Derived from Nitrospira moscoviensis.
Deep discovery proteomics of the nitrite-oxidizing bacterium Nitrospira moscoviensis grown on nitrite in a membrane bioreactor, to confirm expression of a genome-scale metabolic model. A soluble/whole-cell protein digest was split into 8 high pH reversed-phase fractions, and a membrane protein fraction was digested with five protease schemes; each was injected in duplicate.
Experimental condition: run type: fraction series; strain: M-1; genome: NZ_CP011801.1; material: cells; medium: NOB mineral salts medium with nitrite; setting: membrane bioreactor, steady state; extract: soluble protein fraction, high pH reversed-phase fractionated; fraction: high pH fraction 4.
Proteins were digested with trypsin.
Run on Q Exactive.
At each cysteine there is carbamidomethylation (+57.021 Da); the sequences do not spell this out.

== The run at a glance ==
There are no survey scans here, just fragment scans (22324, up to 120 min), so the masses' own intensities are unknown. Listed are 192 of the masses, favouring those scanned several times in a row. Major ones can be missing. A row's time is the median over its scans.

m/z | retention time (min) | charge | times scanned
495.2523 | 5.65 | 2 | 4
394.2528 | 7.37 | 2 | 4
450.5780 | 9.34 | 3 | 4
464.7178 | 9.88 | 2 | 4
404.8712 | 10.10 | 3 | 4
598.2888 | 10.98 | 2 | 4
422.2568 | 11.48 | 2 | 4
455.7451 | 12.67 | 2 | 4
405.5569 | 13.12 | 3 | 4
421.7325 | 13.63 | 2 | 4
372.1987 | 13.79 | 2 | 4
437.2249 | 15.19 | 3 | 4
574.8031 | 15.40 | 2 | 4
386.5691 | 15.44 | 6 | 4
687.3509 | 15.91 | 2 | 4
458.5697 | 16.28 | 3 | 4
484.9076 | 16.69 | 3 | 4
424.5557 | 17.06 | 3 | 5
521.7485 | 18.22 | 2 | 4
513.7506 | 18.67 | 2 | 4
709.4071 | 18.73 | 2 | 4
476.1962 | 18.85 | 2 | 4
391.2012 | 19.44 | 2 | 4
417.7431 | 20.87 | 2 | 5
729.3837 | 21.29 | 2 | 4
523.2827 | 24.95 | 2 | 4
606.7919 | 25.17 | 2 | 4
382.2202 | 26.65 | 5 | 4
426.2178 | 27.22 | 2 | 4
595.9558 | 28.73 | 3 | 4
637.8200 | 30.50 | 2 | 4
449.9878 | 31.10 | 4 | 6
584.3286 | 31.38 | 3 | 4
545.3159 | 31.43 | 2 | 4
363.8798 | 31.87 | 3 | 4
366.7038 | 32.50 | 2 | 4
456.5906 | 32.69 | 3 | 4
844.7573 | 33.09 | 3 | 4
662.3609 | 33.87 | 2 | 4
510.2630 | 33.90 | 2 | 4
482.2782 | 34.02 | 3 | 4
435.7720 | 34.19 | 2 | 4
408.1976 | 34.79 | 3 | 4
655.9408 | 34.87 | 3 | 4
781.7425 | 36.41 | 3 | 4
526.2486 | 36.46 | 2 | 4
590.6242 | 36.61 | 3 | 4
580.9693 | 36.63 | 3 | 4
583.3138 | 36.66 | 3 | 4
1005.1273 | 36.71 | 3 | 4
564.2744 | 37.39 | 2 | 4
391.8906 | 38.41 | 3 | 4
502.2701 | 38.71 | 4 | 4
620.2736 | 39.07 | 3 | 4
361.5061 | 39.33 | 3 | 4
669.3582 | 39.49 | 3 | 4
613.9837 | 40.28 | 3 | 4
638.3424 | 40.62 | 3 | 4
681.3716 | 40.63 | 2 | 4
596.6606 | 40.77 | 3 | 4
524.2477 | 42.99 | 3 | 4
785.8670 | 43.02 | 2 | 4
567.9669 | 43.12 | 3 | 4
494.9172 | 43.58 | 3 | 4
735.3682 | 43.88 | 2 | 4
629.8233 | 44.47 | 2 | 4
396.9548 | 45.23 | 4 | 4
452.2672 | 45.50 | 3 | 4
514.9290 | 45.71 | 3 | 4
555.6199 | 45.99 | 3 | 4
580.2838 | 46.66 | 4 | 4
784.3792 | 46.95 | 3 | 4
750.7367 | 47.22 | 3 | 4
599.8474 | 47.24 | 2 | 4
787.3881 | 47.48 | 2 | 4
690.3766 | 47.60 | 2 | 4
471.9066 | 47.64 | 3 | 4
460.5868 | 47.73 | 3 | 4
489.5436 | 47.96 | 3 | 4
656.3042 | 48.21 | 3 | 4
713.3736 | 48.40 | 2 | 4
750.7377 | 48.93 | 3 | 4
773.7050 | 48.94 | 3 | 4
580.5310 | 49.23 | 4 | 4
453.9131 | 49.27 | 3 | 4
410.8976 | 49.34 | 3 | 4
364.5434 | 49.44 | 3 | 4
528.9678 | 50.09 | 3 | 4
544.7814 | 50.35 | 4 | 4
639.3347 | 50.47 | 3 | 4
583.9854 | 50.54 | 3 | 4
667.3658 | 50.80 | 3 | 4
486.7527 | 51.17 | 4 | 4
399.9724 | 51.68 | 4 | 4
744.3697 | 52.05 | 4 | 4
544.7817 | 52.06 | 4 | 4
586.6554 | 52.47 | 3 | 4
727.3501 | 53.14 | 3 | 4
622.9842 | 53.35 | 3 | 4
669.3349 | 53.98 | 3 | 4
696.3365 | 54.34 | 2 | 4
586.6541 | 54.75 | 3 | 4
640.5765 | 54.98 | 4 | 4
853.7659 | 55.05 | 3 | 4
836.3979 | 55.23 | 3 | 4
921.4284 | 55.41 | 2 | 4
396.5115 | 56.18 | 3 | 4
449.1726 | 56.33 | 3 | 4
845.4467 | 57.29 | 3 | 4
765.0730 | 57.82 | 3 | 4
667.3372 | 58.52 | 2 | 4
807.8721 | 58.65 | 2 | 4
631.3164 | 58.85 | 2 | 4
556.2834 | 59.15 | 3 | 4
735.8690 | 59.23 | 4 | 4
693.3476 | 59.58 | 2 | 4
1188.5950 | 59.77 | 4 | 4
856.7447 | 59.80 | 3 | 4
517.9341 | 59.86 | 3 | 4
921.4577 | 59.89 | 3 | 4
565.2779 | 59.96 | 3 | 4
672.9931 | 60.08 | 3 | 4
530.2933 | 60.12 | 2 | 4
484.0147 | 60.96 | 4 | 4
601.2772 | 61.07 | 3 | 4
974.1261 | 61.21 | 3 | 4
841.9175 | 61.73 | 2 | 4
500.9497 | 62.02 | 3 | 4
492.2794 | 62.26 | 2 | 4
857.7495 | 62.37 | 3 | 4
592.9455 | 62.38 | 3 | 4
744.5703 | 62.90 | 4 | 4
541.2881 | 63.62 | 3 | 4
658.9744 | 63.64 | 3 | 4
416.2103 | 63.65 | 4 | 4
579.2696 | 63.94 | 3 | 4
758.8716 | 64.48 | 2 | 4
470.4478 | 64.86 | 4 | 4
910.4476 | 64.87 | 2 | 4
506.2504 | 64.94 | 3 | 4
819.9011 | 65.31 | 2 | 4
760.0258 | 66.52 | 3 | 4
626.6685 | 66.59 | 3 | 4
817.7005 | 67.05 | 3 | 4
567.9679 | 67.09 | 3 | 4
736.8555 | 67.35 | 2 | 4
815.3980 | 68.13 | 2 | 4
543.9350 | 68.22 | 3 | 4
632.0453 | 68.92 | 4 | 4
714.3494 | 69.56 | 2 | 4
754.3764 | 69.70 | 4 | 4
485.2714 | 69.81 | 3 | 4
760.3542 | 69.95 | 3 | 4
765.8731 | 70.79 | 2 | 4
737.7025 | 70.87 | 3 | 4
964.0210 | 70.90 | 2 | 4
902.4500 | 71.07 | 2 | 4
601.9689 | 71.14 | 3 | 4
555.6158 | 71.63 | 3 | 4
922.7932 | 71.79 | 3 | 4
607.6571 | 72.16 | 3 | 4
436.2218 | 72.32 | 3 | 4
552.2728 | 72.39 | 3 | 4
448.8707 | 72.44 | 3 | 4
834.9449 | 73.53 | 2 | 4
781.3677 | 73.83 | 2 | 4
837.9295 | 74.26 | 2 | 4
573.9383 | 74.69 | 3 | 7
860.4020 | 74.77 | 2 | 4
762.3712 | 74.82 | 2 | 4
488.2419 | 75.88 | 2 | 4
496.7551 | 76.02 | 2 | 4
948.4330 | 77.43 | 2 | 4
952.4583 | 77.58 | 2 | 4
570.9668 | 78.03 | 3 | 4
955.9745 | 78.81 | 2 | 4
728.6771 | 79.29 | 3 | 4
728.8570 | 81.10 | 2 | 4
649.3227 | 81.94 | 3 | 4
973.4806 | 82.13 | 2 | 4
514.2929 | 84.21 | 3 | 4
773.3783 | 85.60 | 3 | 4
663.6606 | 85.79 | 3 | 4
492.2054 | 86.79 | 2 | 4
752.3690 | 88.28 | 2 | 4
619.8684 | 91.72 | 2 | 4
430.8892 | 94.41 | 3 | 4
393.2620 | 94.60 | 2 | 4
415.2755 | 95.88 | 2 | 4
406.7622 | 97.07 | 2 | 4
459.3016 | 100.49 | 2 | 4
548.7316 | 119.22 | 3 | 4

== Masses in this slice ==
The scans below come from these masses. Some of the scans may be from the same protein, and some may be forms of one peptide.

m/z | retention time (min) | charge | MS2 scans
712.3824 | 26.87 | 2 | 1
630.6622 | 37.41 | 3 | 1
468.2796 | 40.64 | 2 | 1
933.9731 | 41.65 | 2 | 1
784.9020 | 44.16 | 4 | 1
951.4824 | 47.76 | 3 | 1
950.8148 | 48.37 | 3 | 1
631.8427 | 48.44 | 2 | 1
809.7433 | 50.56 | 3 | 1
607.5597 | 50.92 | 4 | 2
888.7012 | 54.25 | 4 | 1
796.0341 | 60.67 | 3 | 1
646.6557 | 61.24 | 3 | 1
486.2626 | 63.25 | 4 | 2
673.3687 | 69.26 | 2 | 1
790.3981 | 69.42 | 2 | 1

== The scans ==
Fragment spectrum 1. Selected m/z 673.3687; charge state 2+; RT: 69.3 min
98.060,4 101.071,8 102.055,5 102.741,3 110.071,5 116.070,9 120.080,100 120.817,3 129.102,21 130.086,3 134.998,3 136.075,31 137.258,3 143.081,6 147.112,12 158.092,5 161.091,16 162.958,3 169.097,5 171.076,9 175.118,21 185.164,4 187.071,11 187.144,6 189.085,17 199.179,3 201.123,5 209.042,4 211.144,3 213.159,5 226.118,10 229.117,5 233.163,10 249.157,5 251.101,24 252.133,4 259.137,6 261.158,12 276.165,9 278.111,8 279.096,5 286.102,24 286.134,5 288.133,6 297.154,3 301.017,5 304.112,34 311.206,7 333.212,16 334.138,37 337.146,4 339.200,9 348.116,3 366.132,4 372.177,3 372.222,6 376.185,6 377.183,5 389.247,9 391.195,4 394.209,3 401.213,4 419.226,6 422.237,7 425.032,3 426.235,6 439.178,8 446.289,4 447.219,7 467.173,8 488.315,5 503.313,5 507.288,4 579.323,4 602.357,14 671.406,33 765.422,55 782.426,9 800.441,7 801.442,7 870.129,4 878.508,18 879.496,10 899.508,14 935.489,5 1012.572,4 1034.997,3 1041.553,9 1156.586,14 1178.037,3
Potential peptides:
#1 ADFLVEPAGISVK 0.99
Source protein: HEXXH motif domain-containing protein (NITMOv2_3665, A0A0K2GHG4)
Annotated peaks: Imm-F (120.080); b3 (334.138); y7 (671.406); y1-H2O (129.102); y3 (333.212); y9 (899.508); y1 (147.112); b2 (187.071); internal PAG (226.118); internal PAGI (339.200); y8-H2O (782.426); b4 (447.219); y8 (800.441); a4 (419.226); internal DFL (376.185); Imm-E (102.055); y5 (503.313); y4 (446.289); y1-NH3 (130.086)
Another precursor seems to contribute: TSDYIYNVLTR (2+, m/z 672.84): y1 (175.118); b2 (189.085); y2 (276.165); b3 (304.112); y3 (389.247); b4 (467.173); y4 (488.315); y5 (602.357); y6 (765.422); y7 (878.508); y9 (1156.586)

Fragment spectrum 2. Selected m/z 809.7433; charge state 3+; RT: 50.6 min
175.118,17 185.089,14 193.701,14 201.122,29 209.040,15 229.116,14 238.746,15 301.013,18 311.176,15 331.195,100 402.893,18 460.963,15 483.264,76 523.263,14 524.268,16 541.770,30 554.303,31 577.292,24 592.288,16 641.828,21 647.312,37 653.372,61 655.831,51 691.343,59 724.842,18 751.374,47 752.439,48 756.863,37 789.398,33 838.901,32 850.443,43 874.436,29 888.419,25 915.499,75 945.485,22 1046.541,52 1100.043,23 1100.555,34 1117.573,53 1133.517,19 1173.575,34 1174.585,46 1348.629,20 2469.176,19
Potential peptides:
#1 VEPGRPDVPPEHAMYVVAPGPGR 0.99
Source protein: Uncharacterized protein (NITMOv2_1058, A0A0K2G9F8)
Annotated peaks: y5 (483.264); y9 (915.499); y7 (653.372); b13++ (691.343); y11 (1117.573); y10 (1046.541); b12++ (655.831); y8 (752.439); b7 (751.374); b11 isotope (1174.585); b8 (850.443); b12-NH3++ (647.312); b14++ (756.863); b11 (1173.575); y11-NH3 (1100.555); y15++ (789.398); y6 (554.303); a2 (201.122); y21++ (1100.043); y1 (175.118); internal PGRPD (523.263); b2 (229.116)

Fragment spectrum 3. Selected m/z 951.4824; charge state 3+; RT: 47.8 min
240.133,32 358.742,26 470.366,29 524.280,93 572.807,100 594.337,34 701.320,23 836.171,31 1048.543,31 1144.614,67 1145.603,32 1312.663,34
Potential peptides:
#1 APAVATEDTKAPASPMPAPPPASTPPPQR isolated at M+2 0.60
Source protein: Uncharacterized protein (NITMOv2_1058, A0A0K2G9F8), if the peptide is right
Annotated peaks: y11++ (572.807); y10++ (524.280); y11 (1144.614); y5 (594.337); b3 (240.133); y21++ (1048.543)

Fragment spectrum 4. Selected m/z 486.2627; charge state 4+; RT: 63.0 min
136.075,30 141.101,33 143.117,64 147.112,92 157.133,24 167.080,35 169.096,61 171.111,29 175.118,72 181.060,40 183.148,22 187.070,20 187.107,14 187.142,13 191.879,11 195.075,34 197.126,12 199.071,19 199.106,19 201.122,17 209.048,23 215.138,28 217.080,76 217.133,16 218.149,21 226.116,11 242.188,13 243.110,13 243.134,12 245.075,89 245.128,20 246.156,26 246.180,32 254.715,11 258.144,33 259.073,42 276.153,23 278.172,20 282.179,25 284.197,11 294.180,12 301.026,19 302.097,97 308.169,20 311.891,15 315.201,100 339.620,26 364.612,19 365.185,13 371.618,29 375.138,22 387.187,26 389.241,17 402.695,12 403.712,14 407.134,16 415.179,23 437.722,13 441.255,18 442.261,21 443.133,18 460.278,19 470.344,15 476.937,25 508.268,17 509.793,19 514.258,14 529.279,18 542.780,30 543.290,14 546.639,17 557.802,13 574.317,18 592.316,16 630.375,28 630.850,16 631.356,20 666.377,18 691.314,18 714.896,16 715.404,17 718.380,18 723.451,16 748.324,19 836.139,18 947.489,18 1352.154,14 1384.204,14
Potential peptides:
#1 DEGIVPALESAHAVAHVVK 0.99
Source protein: Tryptophan synthase beta chain (trpB, A0A0K2GDL4)
Annotated peaks: b3 (302.097); y1 (147.112); b2 (245.075); a2 (217.080); y2 (246.180); a4 (387.187); internal PAL (282.179); y14+++ (476.937); b4 (415.179); internal HAV (308.169); y12++ isotope (631.356); y10++ (509.793); y13++ (666.377); y11++ (574.317); y14++ isotope (715.404); y7 (723.451); y12++ (630.850); y14++ (714.896); b5 (514.258)

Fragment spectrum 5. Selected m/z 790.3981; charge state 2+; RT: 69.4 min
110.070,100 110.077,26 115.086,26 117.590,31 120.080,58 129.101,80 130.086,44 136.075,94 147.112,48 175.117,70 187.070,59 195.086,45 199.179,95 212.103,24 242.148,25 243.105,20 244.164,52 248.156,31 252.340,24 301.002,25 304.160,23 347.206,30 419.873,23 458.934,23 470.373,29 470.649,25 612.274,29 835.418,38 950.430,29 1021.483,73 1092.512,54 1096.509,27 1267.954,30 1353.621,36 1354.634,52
Potential peptides:
#1 LLGGFAADTLTSEER 0.99
Source protein: Uncharacterized protein (NITMOv2_1058, A0A0K2G9F8)
Annotated peaks: a2 (199.179); y9 (1021.483); y1 (175.117); Imm-F (120.080); y10 (1092.512); y13 isotope (1354.634); y7 (835.418); y13 (1353.621); y8 (950.430); y2 (304.160)

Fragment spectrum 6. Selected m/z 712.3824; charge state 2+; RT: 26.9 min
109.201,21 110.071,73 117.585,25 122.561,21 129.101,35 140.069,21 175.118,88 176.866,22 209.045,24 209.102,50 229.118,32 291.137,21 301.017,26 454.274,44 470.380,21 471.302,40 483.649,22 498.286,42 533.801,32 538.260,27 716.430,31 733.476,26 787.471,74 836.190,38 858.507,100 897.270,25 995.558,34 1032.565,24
Potential peptides:
#1 LDEAHAAVNSLKR 0.99
Source protein: Ribbon-helix-helix protein CopG domain-containing protein (NITMOv2_1933, A0A0K2GCN0)
Annotated peaks: y8 (858.507); y1 (175.118); y7 (787.471); Imm-H (110.071); internal AH (209.102); y9++ (498.286); y9 (995.558); y10++ (533.801); b2 (229.118); y6 (716.430)

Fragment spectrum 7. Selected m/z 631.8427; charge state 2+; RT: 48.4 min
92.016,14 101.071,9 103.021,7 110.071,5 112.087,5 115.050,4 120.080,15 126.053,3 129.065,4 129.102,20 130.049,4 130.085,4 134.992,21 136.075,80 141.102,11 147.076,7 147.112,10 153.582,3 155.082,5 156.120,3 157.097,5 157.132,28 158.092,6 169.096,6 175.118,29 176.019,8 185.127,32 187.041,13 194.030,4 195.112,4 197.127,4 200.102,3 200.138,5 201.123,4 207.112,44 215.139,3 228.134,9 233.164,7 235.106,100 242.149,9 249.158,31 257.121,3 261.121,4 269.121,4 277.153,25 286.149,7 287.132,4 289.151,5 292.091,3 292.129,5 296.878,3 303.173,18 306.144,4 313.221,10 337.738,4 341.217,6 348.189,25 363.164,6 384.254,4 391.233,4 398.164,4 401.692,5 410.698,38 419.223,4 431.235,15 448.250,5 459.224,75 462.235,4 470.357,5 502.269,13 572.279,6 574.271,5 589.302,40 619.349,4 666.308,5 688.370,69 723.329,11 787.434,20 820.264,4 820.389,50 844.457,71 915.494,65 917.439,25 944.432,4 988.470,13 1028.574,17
Potential peptides:
#1 YALAGVVSAGAQR 0.99
Source protein: Riboflavin biosynthesis protein (ribF, A0A0K2GC60)
Annotated peaks: b2 (235.106); Imm-Y (136.075); y9 (844.457); y7 (688.370); y10 (915.494); a2 (207.112); y6 (589.302); internal AL (185.127); y1 (175.118); internal AL-CO (157.132); b3 (348.189); internal GV-CO (129.102); y8 (787.434); y2 (303.173); y11 (1028.574); y4 (431.235); y5 (502.269); internal AGV (228.134); Imm-Q (101.071); internal LAG (242.149); y2-NH3 (286.149); internal LAGV (341.217); y6-NH3 (572.279); y1-NH3 (158.092); Imm-R-NH3 (112.087); internal GV (157.097); internal AG (129.065); b4 (419.223); internal SAGA (287.132); a4 (391.233); internal GAQ (257.121); internal AQ (200.102)

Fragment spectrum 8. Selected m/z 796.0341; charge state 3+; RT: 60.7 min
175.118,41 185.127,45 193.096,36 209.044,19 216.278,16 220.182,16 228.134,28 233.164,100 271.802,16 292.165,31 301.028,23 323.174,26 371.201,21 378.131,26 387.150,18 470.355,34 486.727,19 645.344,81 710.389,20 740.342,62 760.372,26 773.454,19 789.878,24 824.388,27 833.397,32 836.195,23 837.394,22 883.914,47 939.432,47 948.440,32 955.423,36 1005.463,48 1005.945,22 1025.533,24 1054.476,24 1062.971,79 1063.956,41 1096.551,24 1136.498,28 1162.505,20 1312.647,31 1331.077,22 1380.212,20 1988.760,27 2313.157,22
Potential peptides:
#1 IFDDQTSVATSFTPDDQGRER isolated at M+1 0.99
Source protein: DUF3422 domain-containing protein (NITMOv2_3590, A0A0K2GH96)
Annotated peaks: a2 (233.164); y5 (645.344); y19++ (1062.971); y13++ (740.342); y18++ (1005.463); y16++ (883.914); y17-NH3++ (939.432); y1 (175.118); y8-NH3 (955.423); y15++ (833.397); y20++ (1136.498); y15-H2O++ (824.388); y5++ (323.174); internal FDD (378.131); y6 (760.372); y14++ (789.878); y19-NH3++ (1054.476); y8++ (486.727)

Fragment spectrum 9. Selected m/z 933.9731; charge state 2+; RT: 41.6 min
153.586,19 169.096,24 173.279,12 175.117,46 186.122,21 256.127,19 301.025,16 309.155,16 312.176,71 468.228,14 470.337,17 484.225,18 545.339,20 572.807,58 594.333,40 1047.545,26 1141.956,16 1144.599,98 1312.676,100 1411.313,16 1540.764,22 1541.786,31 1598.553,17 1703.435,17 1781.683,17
Potential peptides:
#1 APASPMPAPPPASTPPPQR 0.90
Source protein: Uncharacterized protein (NITMOv2_1058, A0A0K2G9F8)
Annotated peaks: y13 (1312.676); y11 (1144.599); y11++ (572.807); y1 (175.117); y5 (594.333); y10 (1047.545); b2 (169.096); y15 (1540.764); internal PAS (256.127); b4-H2O (309.155)

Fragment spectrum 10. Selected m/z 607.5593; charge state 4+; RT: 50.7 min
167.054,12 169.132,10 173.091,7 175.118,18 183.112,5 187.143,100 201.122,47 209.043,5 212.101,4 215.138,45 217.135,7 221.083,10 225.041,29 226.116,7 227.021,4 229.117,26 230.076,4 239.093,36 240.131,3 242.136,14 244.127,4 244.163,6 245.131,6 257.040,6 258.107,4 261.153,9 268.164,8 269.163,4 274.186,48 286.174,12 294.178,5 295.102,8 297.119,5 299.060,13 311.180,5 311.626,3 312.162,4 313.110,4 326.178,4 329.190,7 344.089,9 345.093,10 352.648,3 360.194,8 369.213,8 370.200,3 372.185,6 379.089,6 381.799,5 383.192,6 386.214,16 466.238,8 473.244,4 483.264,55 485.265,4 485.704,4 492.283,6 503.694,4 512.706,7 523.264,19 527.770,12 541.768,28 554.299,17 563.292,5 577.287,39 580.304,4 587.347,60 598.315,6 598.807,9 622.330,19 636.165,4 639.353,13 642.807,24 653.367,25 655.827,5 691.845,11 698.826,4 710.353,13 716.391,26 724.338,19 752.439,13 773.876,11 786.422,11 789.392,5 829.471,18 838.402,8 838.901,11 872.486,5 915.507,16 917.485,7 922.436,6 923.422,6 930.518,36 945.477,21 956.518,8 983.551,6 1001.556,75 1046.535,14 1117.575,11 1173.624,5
Same neutral mass as scan 2, in a different charge state and at about the same time. Recurring here: scan 2's y5, y6, y7, y8, y9, y10, y11 and y15++.
Potential peptides:
#1 VEPGRPDVPPEHAMYVVAPGPGR 0.99
Source protein: Uncharacterized protein (NITMOv2_1058, A0A0K2G9F8)
Annotated peaks: y5 (483.264); a2 (201.122); b2 (229.117); y7 (653.367); internal PGRPDV (622.330); y1 (175.118); y6 (554.299); y4 (386.214); y9 (915.507); y5++ (242.136); y10 (1046.535); y8 (752.439); y11 (1117.575); b15++ isotope (838.901); y5-NH3 (466.238); b15++ (838.402); internal VAP (268.164); internal APG (226.116); y3 (329.190); b4 (383.192); internal VPP (294.178); b12++ (655.827); y15++ (789.392); y3-H2O (311.180); internal GPG (212.101); y3-NH3 (312.162)

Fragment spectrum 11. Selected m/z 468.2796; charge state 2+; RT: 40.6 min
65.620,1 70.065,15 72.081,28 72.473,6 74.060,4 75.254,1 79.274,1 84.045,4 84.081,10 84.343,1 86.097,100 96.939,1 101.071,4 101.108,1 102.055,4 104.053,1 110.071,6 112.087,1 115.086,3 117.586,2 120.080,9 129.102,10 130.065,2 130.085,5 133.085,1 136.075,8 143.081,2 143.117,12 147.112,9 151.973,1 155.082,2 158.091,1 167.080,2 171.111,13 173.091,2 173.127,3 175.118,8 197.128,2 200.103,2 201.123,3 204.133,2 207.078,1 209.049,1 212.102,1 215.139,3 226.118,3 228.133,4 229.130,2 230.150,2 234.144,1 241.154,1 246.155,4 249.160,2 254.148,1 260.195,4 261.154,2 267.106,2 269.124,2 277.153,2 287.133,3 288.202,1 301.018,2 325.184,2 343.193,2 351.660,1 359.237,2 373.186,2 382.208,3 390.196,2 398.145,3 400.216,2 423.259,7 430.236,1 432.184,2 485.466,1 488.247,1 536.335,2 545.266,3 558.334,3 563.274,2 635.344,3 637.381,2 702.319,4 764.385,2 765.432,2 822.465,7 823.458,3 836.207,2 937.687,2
Potential peptides:
#1 LGGATIYLK 0.99
Source protein: Tryptophan synthase beta chain (trpB, A0A0K2GDL4)
Annotated peaks: Imm-L/I (86.097); b2 (171.111); a2 (143.117); y1-H2O (129.102); Imm-K-NH3 (84.081); y1 (147.112); Imm-Y (136.075); y3 (423.259); y8 (822.465); y1-NH3 (130.085); b3 (228.133); Imm-T (74.060); y2 (260.195); b5-H2O (382.208); internal TI (215.139); internal GGAT (287.133); b5 (400.216); internal IY (277.153); internal GATI (343.193); internal AT (173.091); y4 (536.335); y5 (637.381); internal TI-H2O (197.128); internal AT-H2O (155.082); internal IY-CO (249.160); Imm-K (101.108)

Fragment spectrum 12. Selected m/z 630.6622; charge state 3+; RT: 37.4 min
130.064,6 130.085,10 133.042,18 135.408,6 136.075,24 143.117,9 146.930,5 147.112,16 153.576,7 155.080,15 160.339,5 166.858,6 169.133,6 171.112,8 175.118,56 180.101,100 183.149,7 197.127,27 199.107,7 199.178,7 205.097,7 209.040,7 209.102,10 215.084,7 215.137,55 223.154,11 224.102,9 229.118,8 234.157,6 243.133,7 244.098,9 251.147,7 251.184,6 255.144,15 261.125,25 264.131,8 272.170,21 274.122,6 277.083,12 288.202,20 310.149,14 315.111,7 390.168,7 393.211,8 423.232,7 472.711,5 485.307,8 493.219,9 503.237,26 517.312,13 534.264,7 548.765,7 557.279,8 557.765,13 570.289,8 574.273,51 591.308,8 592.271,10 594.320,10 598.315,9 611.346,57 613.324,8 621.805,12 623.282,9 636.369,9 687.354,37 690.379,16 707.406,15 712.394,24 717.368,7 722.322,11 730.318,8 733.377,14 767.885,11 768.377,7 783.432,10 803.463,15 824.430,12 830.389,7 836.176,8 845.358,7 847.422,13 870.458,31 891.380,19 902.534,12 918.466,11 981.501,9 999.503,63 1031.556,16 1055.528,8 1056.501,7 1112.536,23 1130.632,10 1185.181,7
Potential peptides:
#1 EIITAHIGHANSETLQR 0.99
Source protein: DUF3422 domain-containing protein (NITMOv2_3590, A0A0K2GH96)
Annotated peaks: y1 (175.118); a2 (215.137); b13++ (687.354); y10 (1112.536); y6 (733.377); internal TAH (310.149); y4 (517.312); y7 (847.422); y15++ (824.430); y14++ (767.885); y8 (918.466); y9 (1055.528); y11++ (613.324); y7-NH3 (830.389); internal ITAH (423.232); b2 (243.133); y13++ (717.368)

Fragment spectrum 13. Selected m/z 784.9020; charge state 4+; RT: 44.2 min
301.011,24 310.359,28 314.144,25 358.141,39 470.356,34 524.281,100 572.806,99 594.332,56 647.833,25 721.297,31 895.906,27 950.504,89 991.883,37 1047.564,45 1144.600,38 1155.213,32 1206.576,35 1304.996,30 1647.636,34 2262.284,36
Potential peptides:
#1 QRAPAVATEDTKAPASPMPAPPPASTPPPQR isolated at M+2 0.55
Source protein: Uncharacterized protein (NITMOv2_1058, A0A0K2G9F8), if the peptide is right
Annotated peaks: y10++ (524.281); y11++ (572.806); y9 (950.504); y5 (594.332); y10 (1047.564); y11 (1144.600)

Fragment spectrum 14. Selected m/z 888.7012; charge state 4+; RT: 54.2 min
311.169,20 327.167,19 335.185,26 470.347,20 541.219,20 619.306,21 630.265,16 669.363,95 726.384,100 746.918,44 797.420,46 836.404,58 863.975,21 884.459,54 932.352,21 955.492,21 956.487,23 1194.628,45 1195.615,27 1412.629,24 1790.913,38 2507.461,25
Potential peptides:
#1 AATDAEAPAQRPVQSPLSPQTPAAPAAASAGPPAASAR isolated at M+2 0.55
Source protein: Uncharacterized protein (NITMOv2_1058, A0A0K2G9F8), if the peptide is right
Annotated peaks: y8 (726.384); y7 (669.363); y10 (884.459); y9 (797.420); y14 (1194.628); b18 (1790.913); y7++ (335.185); y11 (955.492); internal AAPA (311.169); b6-H2O (541.219); internal PQT (327.167); b7 (630.265)

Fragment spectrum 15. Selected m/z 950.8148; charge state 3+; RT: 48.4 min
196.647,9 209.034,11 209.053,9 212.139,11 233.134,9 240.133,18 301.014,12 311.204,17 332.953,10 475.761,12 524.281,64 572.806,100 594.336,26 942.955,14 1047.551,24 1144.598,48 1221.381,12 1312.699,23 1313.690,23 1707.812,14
Compared with scan 9, the neutral mass is about 983.49 Da heavier. Recurring here: that scan's y5, y10, y11, y11++ and y13.
Potential peptides:
#1 APAVATEDTKAPASPMPAPPPASTPPPQR 0.60
Source protein: Uncharacterized protein (NITMOv2_1058, A0A0K2G9F8), if the peptide is right
Annotated peaks: y11++ (572.806); y10++ (524.281); y11 (1144.598); y5 (594.336); y10 (1047.551); y13 (1312.699); b3 (240.133); y9++ (475.761); a3 (212.139)

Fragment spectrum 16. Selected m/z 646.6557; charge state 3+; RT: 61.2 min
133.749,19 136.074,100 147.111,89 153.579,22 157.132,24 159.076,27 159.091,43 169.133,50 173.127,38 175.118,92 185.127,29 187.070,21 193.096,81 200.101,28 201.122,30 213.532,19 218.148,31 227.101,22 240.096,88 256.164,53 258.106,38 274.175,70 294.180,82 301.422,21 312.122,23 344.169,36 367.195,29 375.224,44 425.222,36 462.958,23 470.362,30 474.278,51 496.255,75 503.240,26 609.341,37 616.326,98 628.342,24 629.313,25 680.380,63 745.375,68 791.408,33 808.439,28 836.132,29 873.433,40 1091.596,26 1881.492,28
Potential peptides:
#1 KASESLEQQEQAIAMFK 0.99
Source protein: non-specific protein-tyrosine kinase (NITMOv2_3413, A0A0K2GFR4)
Annotated peaks: b6 (616.326); y1 (147.111); y2 (294.180); y4 (496.255); b7 (745.375); y6 (680.380); internal AIA (256.164); b8 (873.433); y5 (609.341); y3 (425.222); y7-NH3 (791.408); y7 (808.439); b4-NH3++ (200.101); b5 (503.240)

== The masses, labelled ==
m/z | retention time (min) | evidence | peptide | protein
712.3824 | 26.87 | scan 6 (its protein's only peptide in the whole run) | LDEAHAAVNSLKR | Ribbon-helix-helix protein CopG domain-containing protein (A0A0K2GCN0) (rests on one peptide)
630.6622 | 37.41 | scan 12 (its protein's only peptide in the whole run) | EIITAHIGHANSETLQR | DUF3422 domain-containing protein (A0A0K2GH96) (rests on one peptide)
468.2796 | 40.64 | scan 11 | LGGATIYLK | trpB
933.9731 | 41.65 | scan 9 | APASPMPAPPPASTPPPQR | Uncharacterized protein (A0A0K2G9F8)
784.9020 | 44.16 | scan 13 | QRAPAVATEDTKAPASPMPAPPPASTPPPQR isolated at M+2 (uncertain) | Uncharacterized protein (A0A0K2G9F8), if the peptide is right
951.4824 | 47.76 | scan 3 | APAVATEDTKAPASPMPAPPPASTPPPQR isolated at M+2 (uncertain) | Uncharacterized protein (A0A0K2G9F8), if the peptide is right
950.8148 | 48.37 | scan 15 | APAVATEDTKAPASPMPAPPPASTPPPQR (uncertain) | Uncharacterized protein (A0A0K2G9F8), if the peptide is right
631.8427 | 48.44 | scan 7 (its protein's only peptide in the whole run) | YALAGVVSAGAQR | ribF (rests on one peptide)
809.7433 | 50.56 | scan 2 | VEPGRPDVPPEHAMYVVAPGPGR | Uncharacterized protein (A0A0K2G9F8)
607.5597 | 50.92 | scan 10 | VEPGRPDVPPEHAMYVVAPGPGR | Uncharacterized protein (A0A0K2G9F8)
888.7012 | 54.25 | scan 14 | AATDAEAPAQRPVQSPLSPQTPAAPAAASAGPPAASAR isolated at M+2 (uncertain) | Uncharacterized protein (A0A0K2G9F8), if the peptide is right
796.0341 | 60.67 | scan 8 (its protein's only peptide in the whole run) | IFDDQTSVATSFTPDDQGRER isolated at M+1 | DUF3422 domain-containing protein (A0A0K2GH96) (rests on one peptide)
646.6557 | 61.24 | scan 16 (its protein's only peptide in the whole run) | KASESLEQQEQAIAMFK | non-specific protein-tyrosine kinase (A0A0K2GFR4) (rests on one peptide)
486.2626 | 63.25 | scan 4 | DEGIVPALESAHAVAHVVK | trpB
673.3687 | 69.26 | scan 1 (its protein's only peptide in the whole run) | ADFLVEPAGISVK | HEXXH motif domain-containing protein (A0A0K2GHG4) (rests on one peptide)
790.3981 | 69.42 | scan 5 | LLGGFAADTLTSEER | Uncharacterized protein (A0A0K2G9F8)

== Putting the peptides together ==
- Scans 2, 5, 9 and 10: 3 peptides of Uncharacterized protein (NITMOv2_1058, A0A0K2G9F8). These scans cover residues 9-23, 125-143 and 443-465 of its 479 residues. Scans 3, 13, 14 and 15 may belong here too.
- Scans 4 and 11: 2 peptides of Tryptophan synthase beta chain (trpB, A0A0K2GDL4). These scans cover residues 53-61 and 327-345 of its 379 residues.
- Scans 8 and 12: 2 peptides of DUF3422 domain-containing protein (NITMOv2_3590, A0A0K2GH96). These scans cover residues 169-189 and 247-263 of its 455 residues.